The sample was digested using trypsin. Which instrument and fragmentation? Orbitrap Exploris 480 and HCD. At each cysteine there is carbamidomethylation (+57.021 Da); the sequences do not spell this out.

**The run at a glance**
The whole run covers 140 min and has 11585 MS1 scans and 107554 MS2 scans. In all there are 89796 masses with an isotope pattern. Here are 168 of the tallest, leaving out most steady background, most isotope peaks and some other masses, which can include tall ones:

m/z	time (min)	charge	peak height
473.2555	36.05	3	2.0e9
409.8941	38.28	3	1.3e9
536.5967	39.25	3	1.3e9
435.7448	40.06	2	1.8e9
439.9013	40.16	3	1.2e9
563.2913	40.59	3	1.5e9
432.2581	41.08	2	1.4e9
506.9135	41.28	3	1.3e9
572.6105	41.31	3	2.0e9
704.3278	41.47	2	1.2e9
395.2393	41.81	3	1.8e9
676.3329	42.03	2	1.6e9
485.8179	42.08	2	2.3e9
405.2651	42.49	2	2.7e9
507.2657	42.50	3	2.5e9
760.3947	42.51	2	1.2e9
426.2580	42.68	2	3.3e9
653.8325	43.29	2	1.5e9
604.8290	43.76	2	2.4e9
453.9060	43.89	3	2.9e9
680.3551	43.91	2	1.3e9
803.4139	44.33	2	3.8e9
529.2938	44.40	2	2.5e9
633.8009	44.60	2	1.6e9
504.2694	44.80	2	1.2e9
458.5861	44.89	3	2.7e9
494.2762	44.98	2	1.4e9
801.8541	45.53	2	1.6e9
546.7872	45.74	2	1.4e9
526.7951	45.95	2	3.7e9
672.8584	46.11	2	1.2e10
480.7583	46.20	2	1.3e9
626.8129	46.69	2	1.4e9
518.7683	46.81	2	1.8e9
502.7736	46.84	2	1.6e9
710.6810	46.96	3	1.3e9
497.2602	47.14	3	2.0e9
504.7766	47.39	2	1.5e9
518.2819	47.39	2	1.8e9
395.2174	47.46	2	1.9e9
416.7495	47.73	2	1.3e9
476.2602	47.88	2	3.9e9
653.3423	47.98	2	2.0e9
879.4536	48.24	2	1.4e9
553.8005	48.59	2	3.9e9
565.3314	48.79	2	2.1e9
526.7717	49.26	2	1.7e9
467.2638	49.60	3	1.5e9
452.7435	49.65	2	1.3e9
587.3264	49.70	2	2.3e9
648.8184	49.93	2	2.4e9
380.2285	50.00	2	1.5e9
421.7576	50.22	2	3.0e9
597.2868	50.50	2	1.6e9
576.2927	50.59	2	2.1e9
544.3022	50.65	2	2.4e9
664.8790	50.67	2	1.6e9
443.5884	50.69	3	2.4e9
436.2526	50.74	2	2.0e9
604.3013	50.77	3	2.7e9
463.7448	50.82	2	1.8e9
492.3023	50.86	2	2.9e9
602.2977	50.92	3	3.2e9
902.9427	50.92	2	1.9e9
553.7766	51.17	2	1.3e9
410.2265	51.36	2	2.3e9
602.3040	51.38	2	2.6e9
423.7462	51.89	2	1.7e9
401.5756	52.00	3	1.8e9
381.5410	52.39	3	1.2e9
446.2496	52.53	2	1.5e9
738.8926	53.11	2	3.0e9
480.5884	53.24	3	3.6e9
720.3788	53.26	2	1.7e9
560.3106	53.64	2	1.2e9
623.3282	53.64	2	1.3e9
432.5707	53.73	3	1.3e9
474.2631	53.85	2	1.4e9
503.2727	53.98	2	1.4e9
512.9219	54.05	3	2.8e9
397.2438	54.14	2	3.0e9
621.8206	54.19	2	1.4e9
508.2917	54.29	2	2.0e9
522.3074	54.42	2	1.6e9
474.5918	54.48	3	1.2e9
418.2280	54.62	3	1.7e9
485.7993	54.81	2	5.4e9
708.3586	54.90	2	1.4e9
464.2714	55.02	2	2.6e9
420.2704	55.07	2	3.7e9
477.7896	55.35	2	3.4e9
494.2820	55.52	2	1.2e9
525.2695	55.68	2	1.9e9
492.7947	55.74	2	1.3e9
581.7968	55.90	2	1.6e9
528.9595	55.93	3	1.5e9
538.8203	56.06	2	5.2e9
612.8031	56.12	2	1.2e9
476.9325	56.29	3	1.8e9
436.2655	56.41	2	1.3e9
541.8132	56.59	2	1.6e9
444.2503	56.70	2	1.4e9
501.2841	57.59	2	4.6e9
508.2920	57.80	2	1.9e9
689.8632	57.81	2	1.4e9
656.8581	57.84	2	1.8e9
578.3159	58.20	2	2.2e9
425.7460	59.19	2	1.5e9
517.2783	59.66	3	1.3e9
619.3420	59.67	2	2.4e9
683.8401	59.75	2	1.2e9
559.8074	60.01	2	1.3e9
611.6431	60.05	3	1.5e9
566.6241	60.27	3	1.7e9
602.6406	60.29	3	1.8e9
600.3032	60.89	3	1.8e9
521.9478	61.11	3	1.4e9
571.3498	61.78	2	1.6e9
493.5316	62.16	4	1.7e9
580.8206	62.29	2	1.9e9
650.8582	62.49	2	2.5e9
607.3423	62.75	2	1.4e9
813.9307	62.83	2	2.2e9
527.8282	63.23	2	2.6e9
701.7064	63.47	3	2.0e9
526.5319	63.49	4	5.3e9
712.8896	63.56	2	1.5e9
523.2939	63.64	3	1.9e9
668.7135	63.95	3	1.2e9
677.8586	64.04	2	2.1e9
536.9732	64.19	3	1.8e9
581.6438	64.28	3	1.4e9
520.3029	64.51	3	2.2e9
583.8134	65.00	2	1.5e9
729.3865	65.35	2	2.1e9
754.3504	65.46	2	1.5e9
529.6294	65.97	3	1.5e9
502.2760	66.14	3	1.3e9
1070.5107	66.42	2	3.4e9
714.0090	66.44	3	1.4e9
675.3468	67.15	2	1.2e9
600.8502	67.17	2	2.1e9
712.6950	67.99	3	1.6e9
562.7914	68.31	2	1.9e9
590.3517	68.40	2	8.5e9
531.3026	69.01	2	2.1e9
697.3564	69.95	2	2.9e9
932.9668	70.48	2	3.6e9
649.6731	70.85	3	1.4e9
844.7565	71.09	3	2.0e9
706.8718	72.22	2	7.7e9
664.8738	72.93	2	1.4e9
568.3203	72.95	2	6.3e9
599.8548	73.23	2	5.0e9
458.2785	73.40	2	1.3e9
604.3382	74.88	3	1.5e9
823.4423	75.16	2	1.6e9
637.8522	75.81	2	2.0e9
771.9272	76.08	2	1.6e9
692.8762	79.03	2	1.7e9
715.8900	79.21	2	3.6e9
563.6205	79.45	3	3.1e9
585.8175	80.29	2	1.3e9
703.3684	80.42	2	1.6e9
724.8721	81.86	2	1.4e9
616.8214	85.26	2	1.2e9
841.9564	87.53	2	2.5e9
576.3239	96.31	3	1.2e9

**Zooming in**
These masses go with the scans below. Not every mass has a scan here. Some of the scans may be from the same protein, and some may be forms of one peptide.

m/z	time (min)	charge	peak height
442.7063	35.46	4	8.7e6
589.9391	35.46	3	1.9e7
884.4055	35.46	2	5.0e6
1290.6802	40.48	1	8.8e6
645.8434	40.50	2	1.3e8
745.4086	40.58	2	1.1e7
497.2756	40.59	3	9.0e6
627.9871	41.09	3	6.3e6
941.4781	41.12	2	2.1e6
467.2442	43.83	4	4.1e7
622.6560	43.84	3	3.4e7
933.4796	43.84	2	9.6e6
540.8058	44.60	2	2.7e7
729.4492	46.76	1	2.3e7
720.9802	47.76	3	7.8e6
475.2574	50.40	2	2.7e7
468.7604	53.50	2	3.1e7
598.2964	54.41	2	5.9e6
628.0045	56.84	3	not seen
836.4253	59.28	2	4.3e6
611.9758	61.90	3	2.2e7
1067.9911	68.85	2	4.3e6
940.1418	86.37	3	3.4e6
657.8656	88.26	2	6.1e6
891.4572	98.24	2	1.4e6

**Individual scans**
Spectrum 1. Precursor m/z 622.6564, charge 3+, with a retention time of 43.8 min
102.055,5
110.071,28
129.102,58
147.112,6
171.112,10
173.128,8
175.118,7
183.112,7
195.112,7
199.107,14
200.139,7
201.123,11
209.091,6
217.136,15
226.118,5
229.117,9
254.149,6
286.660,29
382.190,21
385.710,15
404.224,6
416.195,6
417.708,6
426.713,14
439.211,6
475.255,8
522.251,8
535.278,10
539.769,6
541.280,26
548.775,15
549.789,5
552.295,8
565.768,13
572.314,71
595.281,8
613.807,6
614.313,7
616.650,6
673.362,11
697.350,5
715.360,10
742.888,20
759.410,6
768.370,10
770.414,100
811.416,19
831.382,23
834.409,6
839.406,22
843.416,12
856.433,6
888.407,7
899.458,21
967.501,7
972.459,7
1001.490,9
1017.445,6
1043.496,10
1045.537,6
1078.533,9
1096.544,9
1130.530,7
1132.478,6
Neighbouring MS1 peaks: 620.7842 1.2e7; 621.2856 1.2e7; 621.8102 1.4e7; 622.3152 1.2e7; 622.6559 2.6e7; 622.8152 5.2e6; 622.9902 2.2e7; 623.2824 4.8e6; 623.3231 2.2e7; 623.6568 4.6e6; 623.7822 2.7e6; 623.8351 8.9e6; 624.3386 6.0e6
Fragment ions:
102.055,Imm-E
110.071,Imm-H
171.112,int(GL)
173.128,int(LS-CO)
175.118,y1
183.112,int(LS-H2O)
199.107,int(PT)
200.139,int(AK)
201.123,int(LS)
217.136,a2
286.660,y6 2+
382.190,b3
385.710,y8 2+
404.224,y4
439.211,b4
539.769,b10-H2O 2+
541.280,y11-NH3 2+
548.775,b10 2+
552.295,b5
572.314,y6
614.313,y12 2+
616.650,parent-H2O 3+
673.362,y7
742.888,y15 2+
768.370,b7
770.414,y8
811.416,y16 2+
839.406,b8
899.458,y9
967.501,b9
1078.533,b10-H2O
1096.544,b10
Rank 1: MLHGLSEAKEPTPASAAR
Assignment confidence: near certain

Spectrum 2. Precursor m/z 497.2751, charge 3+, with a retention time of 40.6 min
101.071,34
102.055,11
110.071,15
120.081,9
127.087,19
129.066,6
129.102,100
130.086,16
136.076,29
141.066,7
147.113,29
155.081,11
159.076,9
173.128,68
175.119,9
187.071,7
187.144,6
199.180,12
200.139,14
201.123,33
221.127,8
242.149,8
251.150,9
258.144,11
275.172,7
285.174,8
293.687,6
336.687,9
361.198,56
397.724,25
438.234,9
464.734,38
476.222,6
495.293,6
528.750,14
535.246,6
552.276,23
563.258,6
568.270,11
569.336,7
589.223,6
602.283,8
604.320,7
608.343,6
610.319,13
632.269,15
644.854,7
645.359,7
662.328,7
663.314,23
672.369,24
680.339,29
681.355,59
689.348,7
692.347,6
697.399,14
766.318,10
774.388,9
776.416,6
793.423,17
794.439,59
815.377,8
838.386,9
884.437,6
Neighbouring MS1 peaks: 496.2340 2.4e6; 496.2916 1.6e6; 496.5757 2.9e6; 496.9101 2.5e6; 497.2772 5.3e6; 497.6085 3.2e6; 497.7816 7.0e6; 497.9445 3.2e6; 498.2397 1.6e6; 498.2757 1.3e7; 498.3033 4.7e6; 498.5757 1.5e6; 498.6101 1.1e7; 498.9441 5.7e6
Fragment ions:
101.071,Imm-Q
129.102,y1-H2O
130.086,y1-NH3
136.076,Imm-Y
147.113,y1
200.139,b2
258.144,y2-NH3
275.172,y2
285.174,b5 2+
438.234,y3
535.246,y4-NH3
552.276,y4
569.336,b5
663.314,y5-NH3
680.339,y5
697.399,b6
793.423,y6
Rank 1: AKLQQQLQNYQK
Assignment confidence: near certain

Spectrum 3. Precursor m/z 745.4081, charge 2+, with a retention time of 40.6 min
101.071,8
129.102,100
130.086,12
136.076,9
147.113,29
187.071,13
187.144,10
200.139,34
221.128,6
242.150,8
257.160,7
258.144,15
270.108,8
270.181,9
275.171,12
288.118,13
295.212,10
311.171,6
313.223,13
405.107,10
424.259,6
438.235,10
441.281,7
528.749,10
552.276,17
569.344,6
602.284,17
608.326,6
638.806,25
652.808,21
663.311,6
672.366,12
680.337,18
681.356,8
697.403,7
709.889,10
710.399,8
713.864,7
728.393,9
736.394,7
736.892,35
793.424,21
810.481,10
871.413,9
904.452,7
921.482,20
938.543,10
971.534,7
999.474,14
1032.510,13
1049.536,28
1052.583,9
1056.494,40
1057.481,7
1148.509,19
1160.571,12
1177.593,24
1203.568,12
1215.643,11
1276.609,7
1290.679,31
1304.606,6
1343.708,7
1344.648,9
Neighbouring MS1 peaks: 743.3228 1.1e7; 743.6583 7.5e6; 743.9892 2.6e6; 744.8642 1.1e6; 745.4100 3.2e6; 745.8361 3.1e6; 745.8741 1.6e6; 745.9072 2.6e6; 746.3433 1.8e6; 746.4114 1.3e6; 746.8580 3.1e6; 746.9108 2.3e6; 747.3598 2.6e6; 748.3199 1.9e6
The same neutral mass as scan 2, in a different charge state and at about the same time. Recurring here: that scan's b5, b6, y1, y2, y3, y4, y5 and y6.
Fragment ions:
101.071,Imm-Q
129.102,y1-H2O
130.086,y1-NH3
136.076,Imm-Y
147.113,y1
200.139,b2
242.150,int(LQ)
257.160,y2-H2O
258.144,y2-NH3
275.171,y2
295.212,b3-H2O
313.223,b3
424.259,b4-NH3
438.235,y3
441.281,b4
552.276,y4
569.344,b5
608.326,b10 2+
663.311,y5-NH3
680.337,y5
697.403,b6
709.889,y11 2+
736.394,parent-H2O 2+
736.892,parent-NH3 2+
793.424,y6
810.481,b7
904.452,y7-NH3
921.482,y7
938.543,b8
1032.510,y8-NH3
1049.536,y8
1052.583,b9
1160.571,y9-NH3
1177.593,y9
1215.643,b10
1290.679,y10
1343.708,b11
Rank 1: AKLQQQLQNYQK
Assignment confidence: near certain

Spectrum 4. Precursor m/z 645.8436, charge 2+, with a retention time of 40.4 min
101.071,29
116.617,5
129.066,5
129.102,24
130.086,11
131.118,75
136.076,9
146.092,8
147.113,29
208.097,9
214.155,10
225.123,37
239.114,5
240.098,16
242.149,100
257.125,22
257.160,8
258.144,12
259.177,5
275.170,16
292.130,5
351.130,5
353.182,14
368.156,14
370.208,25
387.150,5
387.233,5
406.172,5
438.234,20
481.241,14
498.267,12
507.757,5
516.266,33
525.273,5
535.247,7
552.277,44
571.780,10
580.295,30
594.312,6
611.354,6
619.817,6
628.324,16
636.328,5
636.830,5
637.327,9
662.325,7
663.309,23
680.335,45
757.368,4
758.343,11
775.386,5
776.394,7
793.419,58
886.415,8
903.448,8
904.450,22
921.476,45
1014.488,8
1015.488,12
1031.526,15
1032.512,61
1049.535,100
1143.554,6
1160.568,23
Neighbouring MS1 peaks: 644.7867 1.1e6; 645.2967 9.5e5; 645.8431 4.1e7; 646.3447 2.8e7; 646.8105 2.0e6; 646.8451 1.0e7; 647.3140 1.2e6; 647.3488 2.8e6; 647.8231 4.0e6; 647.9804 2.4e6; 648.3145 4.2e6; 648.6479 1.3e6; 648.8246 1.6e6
Relative to scan 3, this peptide measures about 199.13 Da lighter. The peaks in common include that scan's y1, y2, y3, y4, y5, y6, y7 and y8. Moved by the same mass: scan 3's b4 to 242.149 (b2 here), b5 to 370.208 (b3 here), b6 to 498.267 (b4 here), b7 to 611.354 (b5 here).
Fragment ions:
101.071,Imm-Q
129.102,y1-H2O
130.086,y1-NH3
136.076,Imm-Y
147.113,y1
214.155,a2
225.123,b2-NH3
242.149,b2
257.125,int(QQ)
257.160,y2-H2O
258.144,y2-NH3
275.170,y2
292.130,int(YQ)
353.182,b3-NH3
370.208,b3
406.172,int(QNY)
438.234,y3
481.241,b4-NH3
498.267,b4
525.273,y8 2+
535.247,y4-NH3
552.277,y4
611.354,b5
637.327,parent-NH3 2+
663.309,y5-NH3
680.335,y5
776.394,y6-NH3
793.419,y6
904.450,y7-NH3
921.476,y7
1032.512,y8-NH3
1049.535,y8
1160.568,y9-NH3
Rank 1: LQQQLQNYQK
Assignment confidence: near certain

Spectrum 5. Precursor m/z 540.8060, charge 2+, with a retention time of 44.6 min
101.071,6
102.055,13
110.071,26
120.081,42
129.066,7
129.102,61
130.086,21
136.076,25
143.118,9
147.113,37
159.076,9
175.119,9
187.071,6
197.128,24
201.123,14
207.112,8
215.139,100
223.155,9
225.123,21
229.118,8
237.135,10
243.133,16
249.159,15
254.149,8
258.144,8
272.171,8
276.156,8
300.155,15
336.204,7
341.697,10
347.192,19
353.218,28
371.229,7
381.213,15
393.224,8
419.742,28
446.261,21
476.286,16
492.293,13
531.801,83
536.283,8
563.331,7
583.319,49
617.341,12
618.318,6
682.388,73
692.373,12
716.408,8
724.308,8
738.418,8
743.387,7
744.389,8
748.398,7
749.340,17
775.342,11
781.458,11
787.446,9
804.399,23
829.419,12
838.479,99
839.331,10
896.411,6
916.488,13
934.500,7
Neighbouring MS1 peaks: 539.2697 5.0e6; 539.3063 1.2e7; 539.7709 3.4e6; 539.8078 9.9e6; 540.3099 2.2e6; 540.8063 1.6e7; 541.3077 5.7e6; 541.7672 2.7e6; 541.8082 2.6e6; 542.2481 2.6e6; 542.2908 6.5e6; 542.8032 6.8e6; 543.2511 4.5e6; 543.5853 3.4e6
Fragment ions:
102.055,a1
110.071,Imm-H
129.102,y1-H2O
130.086,y1-NH3
147.113,y1
215.139,a2
225.123,b2-H2O
237.135,int(VH)
243.133,b2
258.144,y2-H2O
276.156,y2
300.155,b3
336.204,int(VVH)
341.697,y6 2+
347.192,y3
381.213,b4-H2O
393.224,int(GVVH)
419.742,y8 2+
446.261,y4
476.286,y9 2+
531.801,parent-H2O 2+
583.319,y5
617.341,b6-H2O
682.388,y6
716.408,b7-H2O
781.458,y7
787.446,b8-H2O
838.479,y8
916.488,b9-H2O
934.500,b9
Rank 1: ELGVVHVAEK
Assignment confidence: near certain

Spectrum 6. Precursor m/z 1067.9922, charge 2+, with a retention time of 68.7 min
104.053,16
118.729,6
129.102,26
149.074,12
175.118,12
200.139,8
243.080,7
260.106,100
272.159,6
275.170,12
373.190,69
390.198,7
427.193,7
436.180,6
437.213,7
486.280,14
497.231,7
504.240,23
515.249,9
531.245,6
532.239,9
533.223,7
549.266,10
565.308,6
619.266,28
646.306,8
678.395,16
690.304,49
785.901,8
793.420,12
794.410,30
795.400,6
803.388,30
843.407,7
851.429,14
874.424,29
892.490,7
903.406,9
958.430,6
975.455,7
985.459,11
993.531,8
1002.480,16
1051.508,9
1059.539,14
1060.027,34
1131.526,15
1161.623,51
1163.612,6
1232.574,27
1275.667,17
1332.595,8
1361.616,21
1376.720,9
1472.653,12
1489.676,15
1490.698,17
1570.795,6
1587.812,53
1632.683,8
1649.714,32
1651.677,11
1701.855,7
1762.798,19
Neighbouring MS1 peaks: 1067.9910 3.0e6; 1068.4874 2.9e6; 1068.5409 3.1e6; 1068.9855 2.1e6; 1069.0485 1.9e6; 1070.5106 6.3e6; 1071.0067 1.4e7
Fragment ions:
104.053,Imm-M
129.102,y1-H2O
243.080,b2-NH3
260.106,b2
275.170,y2
373.190,b3
390.198,y3
504.240,y4
619.266,y5
646.306,b5
690.304,y6
803.388,y7
874.424,y8
903.406,b7
985.459,y9-NH3
1002.480,y9
1131.526,y10
1232.574,y11
1332.595,b11
1361.616,y12
1472.653,y13-NH3
1489.676,y13
1632.683,y14-NH3
1649.714,y14
1762.798,y15
Rank 1: MQILCQETEQALADNDQK
Assignment confidence: near certain
Probable co-eluting peptide: IGTYNPNTNPATVDLKFDR [z=2] - y1 175.118, b3 272.159, y3 437.213, b5 549.266, y4 565.308, y5 678.395, y6 793.420, y7 892.490, b9 975.455, y8 993.531, y10 1161.623, y11 1275.667, y12 1376.720, y14 1587.812, y15 1701.855

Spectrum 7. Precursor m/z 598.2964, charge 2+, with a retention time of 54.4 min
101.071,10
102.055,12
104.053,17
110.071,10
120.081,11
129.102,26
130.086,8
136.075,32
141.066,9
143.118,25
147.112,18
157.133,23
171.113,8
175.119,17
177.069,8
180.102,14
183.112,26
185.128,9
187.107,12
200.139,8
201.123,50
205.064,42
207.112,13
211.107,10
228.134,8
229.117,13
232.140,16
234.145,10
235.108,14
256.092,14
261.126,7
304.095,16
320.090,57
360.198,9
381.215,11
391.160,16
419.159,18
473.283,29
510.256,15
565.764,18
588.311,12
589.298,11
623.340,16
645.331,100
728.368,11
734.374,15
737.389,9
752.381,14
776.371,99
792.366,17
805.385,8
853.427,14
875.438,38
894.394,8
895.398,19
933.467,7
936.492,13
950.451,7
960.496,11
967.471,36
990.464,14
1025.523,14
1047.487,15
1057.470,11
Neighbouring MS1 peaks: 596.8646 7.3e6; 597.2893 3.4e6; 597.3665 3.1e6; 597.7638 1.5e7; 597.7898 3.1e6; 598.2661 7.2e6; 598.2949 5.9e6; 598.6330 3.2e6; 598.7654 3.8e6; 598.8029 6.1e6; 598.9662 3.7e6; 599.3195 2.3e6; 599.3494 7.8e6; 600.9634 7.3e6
Fragment ions:
102.055,a1
120.081,Imm-F
129.102,y1-H2O
130.086,y1-NH3
147.112,y1
201.123,a2
211.107,b2-H2O
229.117,b2
234.145,y2
381.215,y3
510.256,y4
623.340,y5
734.374,y6-H2O
752.381,y6
853.427,y7
950.451,y8-NH3
967.471,y8
Rank 1: EVNTEIEFSK
Assignment confidence: near certain
Probable co-eluting peptide: M(+15.99)GDVMGDLQGR [z=2] - y1 175.119, b2 205.064, y2 232.140, b3 320.090, y3 360.198, b4 419.159, y4 473.283, y5 588.311, y6 645.331, y7 776.371, y8 875.438, y9 990.464, y10 1047.487

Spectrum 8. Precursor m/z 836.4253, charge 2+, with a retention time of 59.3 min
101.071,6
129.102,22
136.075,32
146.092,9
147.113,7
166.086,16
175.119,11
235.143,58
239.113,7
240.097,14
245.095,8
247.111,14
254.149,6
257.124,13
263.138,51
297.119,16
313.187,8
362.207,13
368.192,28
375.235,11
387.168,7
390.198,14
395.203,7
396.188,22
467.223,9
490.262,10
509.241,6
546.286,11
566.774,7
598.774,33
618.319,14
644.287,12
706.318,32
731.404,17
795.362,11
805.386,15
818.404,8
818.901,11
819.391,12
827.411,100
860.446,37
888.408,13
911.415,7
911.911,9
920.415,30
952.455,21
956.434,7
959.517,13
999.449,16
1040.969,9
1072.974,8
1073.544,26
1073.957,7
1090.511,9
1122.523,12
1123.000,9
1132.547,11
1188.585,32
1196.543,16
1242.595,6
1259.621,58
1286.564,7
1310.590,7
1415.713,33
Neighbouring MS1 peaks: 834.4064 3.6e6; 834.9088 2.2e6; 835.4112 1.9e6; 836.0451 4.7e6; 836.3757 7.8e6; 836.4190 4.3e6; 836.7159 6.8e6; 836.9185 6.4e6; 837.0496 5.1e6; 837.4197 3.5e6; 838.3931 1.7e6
Fragment ions:
101.071,a1
175.119,y1
239.113,b2-H2O
240.097,b2-NH3
257.124,b2
297.119,b3-NH3
375.235,y3
395.203,b4-H2O
396.188,b4-NH3
467.223,b5-NH3
490.262,y4
618.319,y5
731.404,y6
795.362,b8-NH3
827.411,parent-H2O 2+
860.446,y7
959.517,y8
1188.585,y10
1242.595,y11-NH3
1259.621,y11
1415.713,y13
Rank 1: QQGVADNVELQDSIR
Assignment confidence: very likely
Probable co-eluting peptide: YVVM(+15.99)SAPSKDDTPM(+15.99)FVCGVNEK [z=3] - y1 147.113, b2 263.138, b3 362.207, y3 390.198, b4 509.241, y5 546.286, y6 706.318, y7 805.386, y8 952.455, y10 1196.543, b12 1310.590

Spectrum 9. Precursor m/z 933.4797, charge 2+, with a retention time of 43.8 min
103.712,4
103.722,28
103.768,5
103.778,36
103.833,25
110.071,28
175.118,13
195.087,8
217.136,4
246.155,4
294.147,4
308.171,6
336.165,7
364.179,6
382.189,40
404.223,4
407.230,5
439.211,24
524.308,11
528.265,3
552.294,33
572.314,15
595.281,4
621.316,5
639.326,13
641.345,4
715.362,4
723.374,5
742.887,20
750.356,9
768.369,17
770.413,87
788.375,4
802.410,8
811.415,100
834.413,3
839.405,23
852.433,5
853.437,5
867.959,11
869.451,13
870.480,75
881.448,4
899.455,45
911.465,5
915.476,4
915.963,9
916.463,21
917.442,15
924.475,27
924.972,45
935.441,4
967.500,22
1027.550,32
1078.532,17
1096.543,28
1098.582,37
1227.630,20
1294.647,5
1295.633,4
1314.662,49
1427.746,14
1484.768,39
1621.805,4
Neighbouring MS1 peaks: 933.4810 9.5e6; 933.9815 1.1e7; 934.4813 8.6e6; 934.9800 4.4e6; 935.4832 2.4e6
Same neutral mass as scan 1, in a different charge state and at about the same time. The peaks in common include that scan's b10, y1, y4, y6, y8, y9, y15 2+ and y16 2+.
Fragment ions:
110.071,Imm-H
175.118,y1
195.087,int(HG)
217.136,a2
246.155,y2
308.171,int(LHG)
364.179,b3-H2O
382.189,b3
404.223,y4
439.211,b4
552.294,b5
572.314,y6
621.316,b6-H2O
639.326,b6
742.887,y15 2+
750.356,b7-H2O
768.369,b7
770.413,y8
802.410,y16-H2O 2+
811.415,y16 2+
839.405,b8
867.959,y17 2+
881.448,y9-H2O
899.455,y9
924.475,parent-H2O 2+
924.972,parent-NH3 2+
967.500,b9
1027.550,y10
1078.532,b10-H2O
1096.543,b10
1098.582,y11
1227.630,y12
1294.647,b12
1314.662,y13
1427.746,y14
1484.768,y15
Rank 1: MLHGLSEAKEPTPASAAR
Assignment confidence: near certain

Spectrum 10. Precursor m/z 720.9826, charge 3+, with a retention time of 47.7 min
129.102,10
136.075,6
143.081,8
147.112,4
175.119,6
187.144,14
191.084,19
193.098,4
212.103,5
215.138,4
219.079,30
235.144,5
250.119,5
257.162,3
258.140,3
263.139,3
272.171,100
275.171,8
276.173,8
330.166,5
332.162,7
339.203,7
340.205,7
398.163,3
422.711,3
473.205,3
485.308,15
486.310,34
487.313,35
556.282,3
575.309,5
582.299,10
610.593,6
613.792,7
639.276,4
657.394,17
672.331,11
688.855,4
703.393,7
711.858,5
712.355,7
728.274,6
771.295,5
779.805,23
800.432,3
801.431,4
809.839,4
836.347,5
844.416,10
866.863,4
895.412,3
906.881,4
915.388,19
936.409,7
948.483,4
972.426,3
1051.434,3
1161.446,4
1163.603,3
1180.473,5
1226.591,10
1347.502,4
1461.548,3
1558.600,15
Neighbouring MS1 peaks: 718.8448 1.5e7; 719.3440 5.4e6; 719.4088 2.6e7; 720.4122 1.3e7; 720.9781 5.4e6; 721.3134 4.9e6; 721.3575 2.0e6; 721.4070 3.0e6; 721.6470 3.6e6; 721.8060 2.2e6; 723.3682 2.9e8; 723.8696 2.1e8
Fragment ions:
136.075,Imm-Y
175.119,y1
191.084,a2
219.079,b2
272.171,y2
332.162,b3
610.593,y16 3+
809.839,y14 2+
866.863,y15 2+
906.881,y16-NH3 2+
915.388,y16 2+
Rank 1: SMLPNGESDTQQAYHDDPR
Assignment confidence: very likely
Probable co-eluting peptide: VYEDPEAEDGYR [z=2] - b2 263.139, y5 639.276, y8 936.409, y9 1051.434, y10 1180.473

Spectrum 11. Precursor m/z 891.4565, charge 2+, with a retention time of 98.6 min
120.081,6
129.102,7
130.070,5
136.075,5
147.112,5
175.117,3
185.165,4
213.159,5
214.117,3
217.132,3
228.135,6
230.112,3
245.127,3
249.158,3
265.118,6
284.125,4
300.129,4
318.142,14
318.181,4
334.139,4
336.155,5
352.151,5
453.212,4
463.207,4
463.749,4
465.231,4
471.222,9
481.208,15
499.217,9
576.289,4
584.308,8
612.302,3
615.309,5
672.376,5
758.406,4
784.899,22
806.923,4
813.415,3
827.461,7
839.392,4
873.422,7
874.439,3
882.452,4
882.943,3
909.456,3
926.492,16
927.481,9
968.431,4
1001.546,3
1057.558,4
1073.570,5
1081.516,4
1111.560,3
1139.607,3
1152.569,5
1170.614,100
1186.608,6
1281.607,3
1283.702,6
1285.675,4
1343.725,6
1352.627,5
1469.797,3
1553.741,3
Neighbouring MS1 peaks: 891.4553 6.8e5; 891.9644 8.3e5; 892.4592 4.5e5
Fragment ions:
120.081,Imm-F
129.102,y1-H2O
136.075,Imm-Y
147.112,y1
217.132,int(PF-CO)
245.127,int(PF)
265.118,int(TY)
318.142,b3-H2O
334.139,int(STY-H2O)
336.155,b3
352.151,int(STY)
463.749,y9 2+
465.231,int(STYI)
471.222,a4
481.208,b4-H2O
499.217,b4
584.308,a5
612.302,b5
615.309,y6
882.452,parent-H2O 2+
882.943,parent-NH3 2+
926.492,y9
1073.570,y10
1170.614,y11
1283.702,y12
Rank 1: FSTYIPFPTIAADNPK
Assignment confidence: very likely

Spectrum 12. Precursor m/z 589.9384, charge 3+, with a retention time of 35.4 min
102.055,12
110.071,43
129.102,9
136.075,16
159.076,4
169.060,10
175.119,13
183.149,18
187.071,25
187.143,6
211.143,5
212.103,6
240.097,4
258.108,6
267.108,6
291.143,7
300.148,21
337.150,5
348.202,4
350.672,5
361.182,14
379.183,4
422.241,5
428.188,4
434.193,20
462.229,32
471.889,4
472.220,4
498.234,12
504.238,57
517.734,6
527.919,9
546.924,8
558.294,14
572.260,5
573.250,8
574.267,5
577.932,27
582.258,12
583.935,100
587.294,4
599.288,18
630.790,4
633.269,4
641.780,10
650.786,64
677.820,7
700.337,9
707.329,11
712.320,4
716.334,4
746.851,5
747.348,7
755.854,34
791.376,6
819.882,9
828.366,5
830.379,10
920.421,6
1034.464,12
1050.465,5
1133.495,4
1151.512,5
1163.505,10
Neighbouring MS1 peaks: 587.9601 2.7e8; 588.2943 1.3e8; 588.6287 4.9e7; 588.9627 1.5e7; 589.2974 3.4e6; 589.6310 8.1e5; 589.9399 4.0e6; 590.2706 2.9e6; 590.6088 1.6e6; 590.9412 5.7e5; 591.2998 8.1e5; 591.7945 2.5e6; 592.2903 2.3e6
Fragment ions:
102.055,a1
110.071,Imm-H
136.075,Imm-Y
159.076,a2
169.060,b2-H2O
175.119,y1
183.149,int(PI-CO)
187.071,b2
211.143,int(PI)
240.097,b3-H2O
258.108,b3
267.108,int(HE)
291.143,y5-H2O 2+
300.148,y5 2+
337.150,b4-H2O
348.202,int(PIH)
350.672,y6 2+
361.182,y3
379.183,y7 2+
462.229,y4
504.238,y13 3+
517.734,y9 2+
527.919,y14 3+
546.924,y15 3+
573.250,y10-H2O 2+
582.258,y10 2+
583.935,parent-H2O 3+
587.294,b6-H2O
599.288,y5
641.780,y11-H2O 2+
650.786,y11 2+
700.337,y6
707.329,y12 2+
716.334,b7-H2O
746.851,y13-H2O 2+
747.348,y13-H2O 2+ isotope
755.854,y13 2+
791.376,y14 2+
819.882,y15 2+
830.379,b8-H2O
920.421,y8
1034.464,y9
1050.465,b10-H2O
1151.512,b11-H2O
1163.505,y10
Rank 1: EGAPIHENYGTHTGER
Assignment confidence: near certain

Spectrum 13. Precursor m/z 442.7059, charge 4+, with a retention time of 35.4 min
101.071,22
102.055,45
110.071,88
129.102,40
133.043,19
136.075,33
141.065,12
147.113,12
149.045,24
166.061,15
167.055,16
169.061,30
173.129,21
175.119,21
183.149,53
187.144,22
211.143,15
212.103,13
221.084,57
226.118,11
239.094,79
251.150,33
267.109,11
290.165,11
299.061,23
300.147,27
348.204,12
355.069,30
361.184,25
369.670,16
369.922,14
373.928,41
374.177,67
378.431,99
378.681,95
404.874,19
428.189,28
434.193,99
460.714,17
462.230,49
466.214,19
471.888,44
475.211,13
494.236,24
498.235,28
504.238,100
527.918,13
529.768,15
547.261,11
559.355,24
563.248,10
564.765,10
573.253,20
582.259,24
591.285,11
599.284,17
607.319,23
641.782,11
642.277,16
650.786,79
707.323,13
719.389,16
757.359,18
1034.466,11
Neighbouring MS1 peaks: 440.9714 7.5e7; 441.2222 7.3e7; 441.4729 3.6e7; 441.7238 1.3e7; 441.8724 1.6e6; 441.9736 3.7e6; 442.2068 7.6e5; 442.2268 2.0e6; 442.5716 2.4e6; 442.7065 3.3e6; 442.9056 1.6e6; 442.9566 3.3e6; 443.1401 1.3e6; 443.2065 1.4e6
Same neutral mass as scan 12, in a different charge state and at about the same time. Recurring here: that scan's y5, y5 2+, y9, y10 2+, y11 2+, y12 2+, y13 3+ and y14 3+.
Fragment ions:
102.055,a1
110.071,Imm-H
136.075,Imm-Y
169.061,b2-H2O
175.119,y1
183.149,int(PI-CO)
211.143,int(PI)
226.118,int(GAP)
267.109,int(HE)
300.147,y5 2+
348.204,int(PIH)
361.184,y3
378.431,y13 4+
378.681,y13 4+ isotope
434.193,y11 3+
460.714,y8 2+
462.230,y4
471.888,y12 3+
504.238,y13 3+
527.918,y14 3+
573.253,y10-H2O 2+
582.259,y10 2+
591.285,int(PIHEN)
599.284,y5
641.782,y11-H2O 2+
642.277,y11-NH3 2+
650.786,y11 2+
707.323,y12 2+
757.359,y7
1034.466,y9
Rank 1: EGAPIHENYGTHTGER
Assignment confidence: near certain
Probable co-eluting peptide: LHQDICGINKK [z=3] - y1 147.113, b2 251.150, b4 494.236, y5 559.355, b5 607.319, y6 719.389

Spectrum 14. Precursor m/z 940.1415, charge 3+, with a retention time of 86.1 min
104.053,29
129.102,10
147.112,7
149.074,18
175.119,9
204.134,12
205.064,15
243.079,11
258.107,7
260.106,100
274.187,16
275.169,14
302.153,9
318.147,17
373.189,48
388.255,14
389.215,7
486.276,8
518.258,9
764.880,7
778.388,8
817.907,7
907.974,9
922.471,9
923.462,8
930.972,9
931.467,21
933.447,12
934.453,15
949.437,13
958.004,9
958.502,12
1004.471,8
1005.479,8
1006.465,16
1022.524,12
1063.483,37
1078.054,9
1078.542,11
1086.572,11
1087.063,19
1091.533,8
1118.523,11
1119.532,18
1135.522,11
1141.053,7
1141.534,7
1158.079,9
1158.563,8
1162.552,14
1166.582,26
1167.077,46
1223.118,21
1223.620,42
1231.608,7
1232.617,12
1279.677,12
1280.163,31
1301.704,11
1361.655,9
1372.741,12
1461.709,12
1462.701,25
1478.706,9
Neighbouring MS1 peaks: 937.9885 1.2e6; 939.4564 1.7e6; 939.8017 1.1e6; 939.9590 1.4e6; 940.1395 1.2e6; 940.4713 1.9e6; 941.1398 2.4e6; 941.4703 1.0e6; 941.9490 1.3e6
Fragment ions:
104.053,Imm-M
129.102,y1-H2O
147.112,y1
204.134,y2
243.079,b2-NH3
260.106,b2
275.169,y3
373.189,b3
388.255,y4
486.276,b4
958.004,y18 2+
958.502,y18 2+ isotope
1004.471,b8
1005.479,b8 isotope
1022.524,y19 2+
1078.054,y20-NH3 2+
1086.572,y20 2+
1158.079,y21-NH3 2+
1166.582,y21 2+
1167.077,y21 2+ isotope
1223.118,y22 2+
1223.620,y22 2+ isotope
1279.677,y23 2+
1301.704,y12
1372.741,y13
Rank 1: MQILCQETEQALADNDQKLTVLAGK with an M+1 precursor
Assignment confidence: very likely

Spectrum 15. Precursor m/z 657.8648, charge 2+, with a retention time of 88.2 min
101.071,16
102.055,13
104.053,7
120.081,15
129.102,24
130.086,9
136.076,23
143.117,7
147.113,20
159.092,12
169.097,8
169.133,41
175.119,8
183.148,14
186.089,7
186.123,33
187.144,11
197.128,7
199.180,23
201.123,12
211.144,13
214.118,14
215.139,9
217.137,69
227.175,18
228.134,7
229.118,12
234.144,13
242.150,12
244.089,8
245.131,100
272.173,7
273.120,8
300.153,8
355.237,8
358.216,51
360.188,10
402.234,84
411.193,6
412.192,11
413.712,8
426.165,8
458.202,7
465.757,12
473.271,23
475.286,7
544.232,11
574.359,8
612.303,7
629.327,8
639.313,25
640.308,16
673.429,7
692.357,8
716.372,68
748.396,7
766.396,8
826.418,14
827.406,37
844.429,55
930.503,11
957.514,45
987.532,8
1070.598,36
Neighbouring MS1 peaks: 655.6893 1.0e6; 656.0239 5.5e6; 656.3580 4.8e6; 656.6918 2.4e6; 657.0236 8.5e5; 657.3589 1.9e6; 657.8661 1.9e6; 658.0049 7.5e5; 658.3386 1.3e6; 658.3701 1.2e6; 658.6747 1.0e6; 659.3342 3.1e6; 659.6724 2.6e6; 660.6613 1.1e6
Fragment ions:
101.071,Imm-Q
104.053,Imm-M
129.102,y1-H2O
130.086,y1-NH3
147.113,y1
159.092,Imm-W
169.097,int(AP)
186.089,int(QG)
199.180,int(LL-CO)
217.137,a2
227.175,int(LL)
234.144,y2
242.150,int(LQ)
245.131,b2
358.216,b3
402.234,y4
413.712,y8-H2O 2+
473.271,y5
716.372,y7
826.418,y8-H2O
827.406,y8-NH3
844.429,y8
957.514,y9
1070.598,y10
Rank 1: LMLLQGWAPASK
Assignment confidence: near certain
Probable co-eluting peptide: NVPCTVIEAGPCVVTQVK [z=3] - b2 214.118, y4 475.286, y5 574.359, y8 930.503, y9 987.532

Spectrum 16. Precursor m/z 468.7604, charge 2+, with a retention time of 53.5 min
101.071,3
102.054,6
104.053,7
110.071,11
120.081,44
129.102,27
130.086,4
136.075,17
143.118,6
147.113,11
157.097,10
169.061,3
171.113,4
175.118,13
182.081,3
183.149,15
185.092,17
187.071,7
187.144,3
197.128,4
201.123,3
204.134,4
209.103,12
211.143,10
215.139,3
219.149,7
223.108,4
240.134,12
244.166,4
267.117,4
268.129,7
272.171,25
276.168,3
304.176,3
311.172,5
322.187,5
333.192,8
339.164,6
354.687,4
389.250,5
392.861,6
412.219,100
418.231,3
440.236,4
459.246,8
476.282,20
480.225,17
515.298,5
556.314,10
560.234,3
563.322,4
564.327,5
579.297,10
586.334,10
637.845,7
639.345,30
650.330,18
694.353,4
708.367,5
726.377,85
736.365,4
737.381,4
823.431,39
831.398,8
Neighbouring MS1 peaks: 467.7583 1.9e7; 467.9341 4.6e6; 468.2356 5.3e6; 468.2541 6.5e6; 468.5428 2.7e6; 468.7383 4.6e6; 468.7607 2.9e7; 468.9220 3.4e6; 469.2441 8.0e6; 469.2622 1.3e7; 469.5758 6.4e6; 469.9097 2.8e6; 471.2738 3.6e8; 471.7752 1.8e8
Fragment ions:
136.075,Imm-Y
157.097,int(PS-CO)
175.118,y1
183.149,a2
185.092,int(PS)
187.144,int(LT-CO)
197.128,int(LT-H2O)
201.123,int(SL)
211.143,b2
215.139,int(LT)
276.168,y2
311.172,y5-H2O 2+
354.687,y6-H2O 2+
389.250,y3
412.219,y7 2+
476.282,y4
639.345,y5
708.367,y6-H2O
726.377,y6
823.431,y7
Rank 1: LPSYSLTR
Assignment confidence: near certain

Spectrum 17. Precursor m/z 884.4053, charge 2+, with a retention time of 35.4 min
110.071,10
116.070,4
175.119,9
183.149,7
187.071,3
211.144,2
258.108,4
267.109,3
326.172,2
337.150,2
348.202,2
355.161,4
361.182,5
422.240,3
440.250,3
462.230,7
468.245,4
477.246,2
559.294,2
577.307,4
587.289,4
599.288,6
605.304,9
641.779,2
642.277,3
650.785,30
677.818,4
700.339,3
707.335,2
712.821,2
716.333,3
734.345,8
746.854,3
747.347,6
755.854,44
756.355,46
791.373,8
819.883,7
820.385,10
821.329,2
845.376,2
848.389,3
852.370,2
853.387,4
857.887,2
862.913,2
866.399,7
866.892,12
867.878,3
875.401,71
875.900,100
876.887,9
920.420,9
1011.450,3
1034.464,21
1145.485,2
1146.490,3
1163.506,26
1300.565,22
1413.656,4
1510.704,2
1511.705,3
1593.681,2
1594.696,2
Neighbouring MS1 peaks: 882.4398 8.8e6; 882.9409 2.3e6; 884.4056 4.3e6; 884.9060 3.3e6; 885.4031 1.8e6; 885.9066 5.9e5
Same neutral mass as scan 13, in a different charge state and at about the same time. Recurring here: scan 13's y1, y3, y4, y5, y9 and y11 2+.
Fragment ions:
110.071,Imm-H
175.119,y1
183.149,int(PI-CO)
187.071,b2
211.144,int(PI)
258.108,b3
267.109,int(HE)
337.150,b4-H2O
348.202,int(PIH)
355.161,b4
361.182,y3
440.250,a5
462.230,y4
468.245,b5
477.246,int(PIHE)
577.307,a6
587.289,b6-H2O
599.288,y5
605.304,b6
641.779,y11-H2O 2+
642.277,y11-NH3 2+
650.785,y11 2+
700.339,y6
716.333,b7-H2O
734.345,b7
746.854,y13-H2O 2+
747.347,y13-NH3 2+
755.854,y13 2+
756.355,y13 2+ isotope
791.373,y14 2+
819.883,y15 2+
820.385,y15 2+ isotope
848.389,b8
875.401,parent-H2O 2+
875.900,parent-NH3 2+
920.420,y8
1011.450,b9
1034.464,y9
1146.490,y10-NH3
1163.506,y10
1300.565,y11
1413.656,y12
1510.704,y13
1511.705,y13 isotope
1593.681,b15
1594.696,b15 isotope
Rank 1: EGAPIHENYGTHTGER
Assignment confidence: near certain

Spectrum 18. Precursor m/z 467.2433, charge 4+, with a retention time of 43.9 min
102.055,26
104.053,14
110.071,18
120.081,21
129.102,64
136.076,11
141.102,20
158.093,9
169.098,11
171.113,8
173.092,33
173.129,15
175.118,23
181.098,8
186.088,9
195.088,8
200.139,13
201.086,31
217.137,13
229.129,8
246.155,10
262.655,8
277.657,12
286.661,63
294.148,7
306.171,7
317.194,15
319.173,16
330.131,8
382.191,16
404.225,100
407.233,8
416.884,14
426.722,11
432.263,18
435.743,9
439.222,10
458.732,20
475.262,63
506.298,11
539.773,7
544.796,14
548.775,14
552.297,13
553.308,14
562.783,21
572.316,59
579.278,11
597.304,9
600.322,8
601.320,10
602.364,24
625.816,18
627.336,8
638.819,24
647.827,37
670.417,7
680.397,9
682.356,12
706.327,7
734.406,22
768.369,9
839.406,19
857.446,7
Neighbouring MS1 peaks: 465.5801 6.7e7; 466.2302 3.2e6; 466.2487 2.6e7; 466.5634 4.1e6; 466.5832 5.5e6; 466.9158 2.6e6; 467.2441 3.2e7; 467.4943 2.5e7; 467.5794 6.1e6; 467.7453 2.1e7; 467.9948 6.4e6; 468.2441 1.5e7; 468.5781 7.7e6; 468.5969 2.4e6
Same neutral mass as scan 9, in a different charge state and at about the same time. Recurring here: scan 9's b3, b5, b7, b8, y1, y2, y4 and y6.
Fragment ions:
102.055,Imm-E
104.053,Imm-M
110.071,Imm-H
141.102,int(PA-CO)
158.093,y1-NH3
169.098,int(PA)
171.113,int(GL)
175.118,y1
195.088,int(HG)
200.139,int(AK)
217.137,a2
229.129,y2-NH3
246.155,y2
277.657,y6-H2O 2+
286.661,y6 2+
317.194,y3
382.191,b3
404.225,y4
475.262,y5
539.773,b10-H2O 2+
548.775,b10 2+
552.297,b5
572.316,y6
597.304,b11 2+
638.819,b12-H2O 2+
647.827,b12 2+
768.369,b7
839.406,b8
Rank 1: MLHGLSEAKEPTPASAAR
Assignment confidence: near certain
Probable co-eluting peptide: AEEVVLM(+15.99)K [z=2] - b2 201.086, y2 294.148, b3 330.131, y3 407.233, y4 506.298, y6 734.406

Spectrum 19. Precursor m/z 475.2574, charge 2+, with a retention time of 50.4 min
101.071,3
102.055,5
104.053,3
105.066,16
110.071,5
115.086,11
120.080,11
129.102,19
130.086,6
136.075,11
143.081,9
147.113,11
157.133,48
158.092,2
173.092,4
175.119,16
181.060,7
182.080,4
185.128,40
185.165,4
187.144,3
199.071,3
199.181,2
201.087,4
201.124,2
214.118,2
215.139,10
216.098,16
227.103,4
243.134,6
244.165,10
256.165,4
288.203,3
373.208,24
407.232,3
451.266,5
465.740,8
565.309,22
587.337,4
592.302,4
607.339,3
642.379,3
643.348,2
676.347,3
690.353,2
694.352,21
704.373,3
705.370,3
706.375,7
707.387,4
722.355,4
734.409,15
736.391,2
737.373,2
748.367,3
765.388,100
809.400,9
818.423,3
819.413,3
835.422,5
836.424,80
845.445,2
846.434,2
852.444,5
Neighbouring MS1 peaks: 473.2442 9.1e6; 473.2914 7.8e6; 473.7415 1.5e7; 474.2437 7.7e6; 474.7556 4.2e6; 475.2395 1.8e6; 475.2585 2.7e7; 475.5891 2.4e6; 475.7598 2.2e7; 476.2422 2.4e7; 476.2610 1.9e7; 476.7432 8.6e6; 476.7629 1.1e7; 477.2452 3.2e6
Fragment ions:
102.055,Imm-E
115.086,int(AA-CO)
136.075,Imm-Y
143.081,int(AA)
157.133,a2
158.092,y1-NH3
173.092,int(AE-CO)
175.119,y1
185.128,b2
201.087,int(AE)
256.165,b3
288.203,y2
451.266,y3
565.309,y4
676.347,y5-H2O
694.352,y5
748.367,y6-NH3
765.388,y6
818.423,y7-H2O
836.424,y7
Rank 1: IAAENYLR
Assignment confidence: near certain

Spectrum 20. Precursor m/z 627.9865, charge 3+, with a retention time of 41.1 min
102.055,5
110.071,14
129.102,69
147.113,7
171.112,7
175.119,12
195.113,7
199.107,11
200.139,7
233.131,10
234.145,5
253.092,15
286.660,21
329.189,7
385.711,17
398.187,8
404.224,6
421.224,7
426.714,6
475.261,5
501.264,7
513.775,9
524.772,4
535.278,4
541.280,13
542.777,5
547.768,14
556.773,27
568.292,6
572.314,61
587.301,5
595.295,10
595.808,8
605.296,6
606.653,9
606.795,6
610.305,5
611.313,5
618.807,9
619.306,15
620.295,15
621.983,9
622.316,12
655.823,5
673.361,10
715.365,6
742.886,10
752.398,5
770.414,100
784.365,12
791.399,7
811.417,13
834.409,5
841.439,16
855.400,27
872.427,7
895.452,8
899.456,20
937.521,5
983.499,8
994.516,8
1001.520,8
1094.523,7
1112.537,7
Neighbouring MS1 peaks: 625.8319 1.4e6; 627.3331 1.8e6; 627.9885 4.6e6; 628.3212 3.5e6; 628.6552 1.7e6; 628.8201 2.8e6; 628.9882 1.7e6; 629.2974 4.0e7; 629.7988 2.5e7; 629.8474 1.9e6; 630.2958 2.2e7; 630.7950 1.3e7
Against scan 1, this peptide measures about 15.99 Da heavier. The peaks in common include scan 1's y6, y6 2+, y7, y8, y8 2+, y9, y15 2+ and y16 2+. Moved by the same mass: that scan's b3 to 398.187, b5 to 568.292, b7 to 784.365, b8 to 855.400, b9 to 983.499.
Fragment ions:
102.055,Imm-E
110.071,Imm-H
171.112,int(GL)
175.119,y1
199.107,int(PT)
200.139,int(AK)
233.131,a2
286.660,y6 2+
385.711,y8 2+
398.187,b3
404.224,y4
475.261,y5
541.280,y11-NH3 2+
547.768,b10-H2O 2+
556.773,b10 2+
568.292,b5
572.314,y6
605.296,b11 2+
606.653,parent-CH4SO 3+
621.983,parent-H2O 3+
622.316,parent-NH3 3+
655.823,b12 2+
673.361,y7
742.886,y15 2+
752.398,y8-H2O
770.414,y8
784.365,b7
791.399,b8-CH4SO
811.417,y16 2+
855.400,b8
899.456,y9
983.499,b9
1094.523,b10-H2O
1112.537,b10
Rank 1: M(+15.99)LHGLSEAKEPTPASAAR
Assignment confidence: near certain

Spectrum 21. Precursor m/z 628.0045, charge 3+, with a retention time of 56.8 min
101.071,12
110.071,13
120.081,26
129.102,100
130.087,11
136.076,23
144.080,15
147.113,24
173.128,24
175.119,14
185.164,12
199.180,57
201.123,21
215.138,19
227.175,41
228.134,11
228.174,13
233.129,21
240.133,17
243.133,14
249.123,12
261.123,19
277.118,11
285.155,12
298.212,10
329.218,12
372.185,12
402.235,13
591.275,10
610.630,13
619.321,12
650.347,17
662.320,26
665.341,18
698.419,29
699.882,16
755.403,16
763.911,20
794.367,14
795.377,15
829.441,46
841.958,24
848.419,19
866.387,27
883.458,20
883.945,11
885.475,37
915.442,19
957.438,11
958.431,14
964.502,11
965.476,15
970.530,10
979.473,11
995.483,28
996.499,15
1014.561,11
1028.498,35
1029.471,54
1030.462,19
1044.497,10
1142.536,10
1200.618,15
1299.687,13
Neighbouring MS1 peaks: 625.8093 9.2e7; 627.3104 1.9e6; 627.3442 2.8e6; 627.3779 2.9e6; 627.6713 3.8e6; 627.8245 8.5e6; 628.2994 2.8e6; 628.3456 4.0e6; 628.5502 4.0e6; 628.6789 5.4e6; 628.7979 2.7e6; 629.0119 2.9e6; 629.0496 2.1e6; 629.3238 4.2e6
Fragment ions:
101.071,Imm-Q
120.081,b2-H2O 2+
129.102,y1-H2O
130.087,y1-NH3
136.076,Imm-Y
147.113,y1
240.133,b2-NH3
1200.618,y9
Rank 1: KQSPIQDEYIEKYLK
Assignment confidence: toss-up

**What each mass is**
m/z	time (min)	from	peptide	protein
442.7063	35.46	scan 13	EGAPIHENYGTHTGER	ygjK
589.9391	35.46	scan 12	EGAPIHENYGTHTGER	ygjK
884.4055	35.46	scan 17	EGAPIHENYGTHTGER	ygjK
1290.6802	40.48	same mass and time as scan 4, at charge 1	LQQQLQNYQK	V-type ATP synthase subunit I (A0AAQ0RQ36)
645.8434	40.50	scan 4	LQQQLQNYQK	V-type ATP synthase subunit I (A0AAQ0RQ36)
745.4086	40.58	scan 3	AKLQQQLQNYQK	V-type ATP synthase subunit I (A0AAQ0RQ36)
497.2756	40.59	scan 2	AKLQQQLQNYQK	V-type ATP synthase subunit I (A0AAQ0RQ36)
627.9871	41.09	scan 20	M(+15.99)LHGLSEAKEPTPASAAR	V-type ATP synthase subunit I (A0AAQ0RQ36)
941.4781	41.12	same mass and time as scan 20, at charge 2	M(+15.99)LHGLSEAKEPTPASAAR	V-type ATP synthase subunit I (A0AAQ0RQ36)
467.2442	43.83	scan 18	MLHGLSEAKEPTPASAAR	V-type ATP synthase subunit I (A0AAQ0RQ36)
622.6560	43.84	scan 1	MLHGLSEAKEPTPASAAR	V-type ATP synthase subunit I (A0AAQ0RQ36)
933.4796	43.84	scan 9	MLHGLSEAKEPTPASAAR	V-type ATP synthase subunit I (A0AAQ0RQ36)
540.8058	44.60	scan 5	ELGVVHVAEK	V-type ATP synthase subunit I (A0AAQ0RQ36)
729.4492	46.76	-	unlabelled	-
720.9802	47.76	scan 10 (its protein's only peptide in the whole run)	SMLPNGESDTQQAYHDDPR	Polyprenyl glycosylphosphotransferase (A0AAQ0LQD6) (rests on one peptide)
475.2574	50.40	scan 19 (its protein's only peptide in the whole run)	IAAENYLR	UPF0246 protein HMPREF2531_00704 (A0A139LT42) (rests on one peptide)
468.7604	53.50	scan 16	LPSYSLTR	V-type ATP synthase subunit I (A0AAQ0RQ36)
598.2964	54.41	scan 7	EVNTEIEFSK	V-type ATP synthase subunit I (A0AAQ0RQ36)
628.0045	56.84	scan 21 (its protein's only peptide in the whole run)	KQSPIQDEYIEKYLK (uncertain)	UDP-glucose 6-dehydrogenase (A0A7K0HQK2), if the peptide is right (rests on one peptide)
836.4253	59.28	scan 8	QQGVADNVELQDSIR	V-type ATP synthase subunit I (A0AAQ0RQ36)
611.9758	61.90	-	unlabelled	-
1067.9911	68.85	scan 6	MQILCQETEQALADNDQK	V-type ATP synthase subunit I (A0AAQ0RQ36)
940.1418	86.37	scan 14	MQILCQETEQALADNDQKLTVLAGK with an M+1 precursor	V-type ATP synthase subunit I (A0AAQ0RQ36)
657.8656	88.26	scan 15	LMLLQGWAPASK	V-type ATP synthase subunit I (A0AAQ0RQ36)
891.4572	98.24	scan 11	FSTYIPFPTIAADNPK	ygjK

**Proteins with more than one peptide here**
- Scans 1, 2, 3, 4, 5, 6, 7, 8, 9, 14, 15, 16, 18 and 20: 10 peptides of V-type ATP synthase subunit I (DWX27_22710, A0AAQ0RQ36, Bacteroides intestinalis). These scans cover residues 26-50, 61-78, 94-105, 182-214, 225-234 and 247-258 of its 601 residues.
- Scans 11, 12, 13 and 17: 2 peptides of Glucosidase YgjK (ygjK, A0A6N2X2A3, Bacteroides intestinalis). These scans cover residues 542-557 and 605-620 of its 642 residues.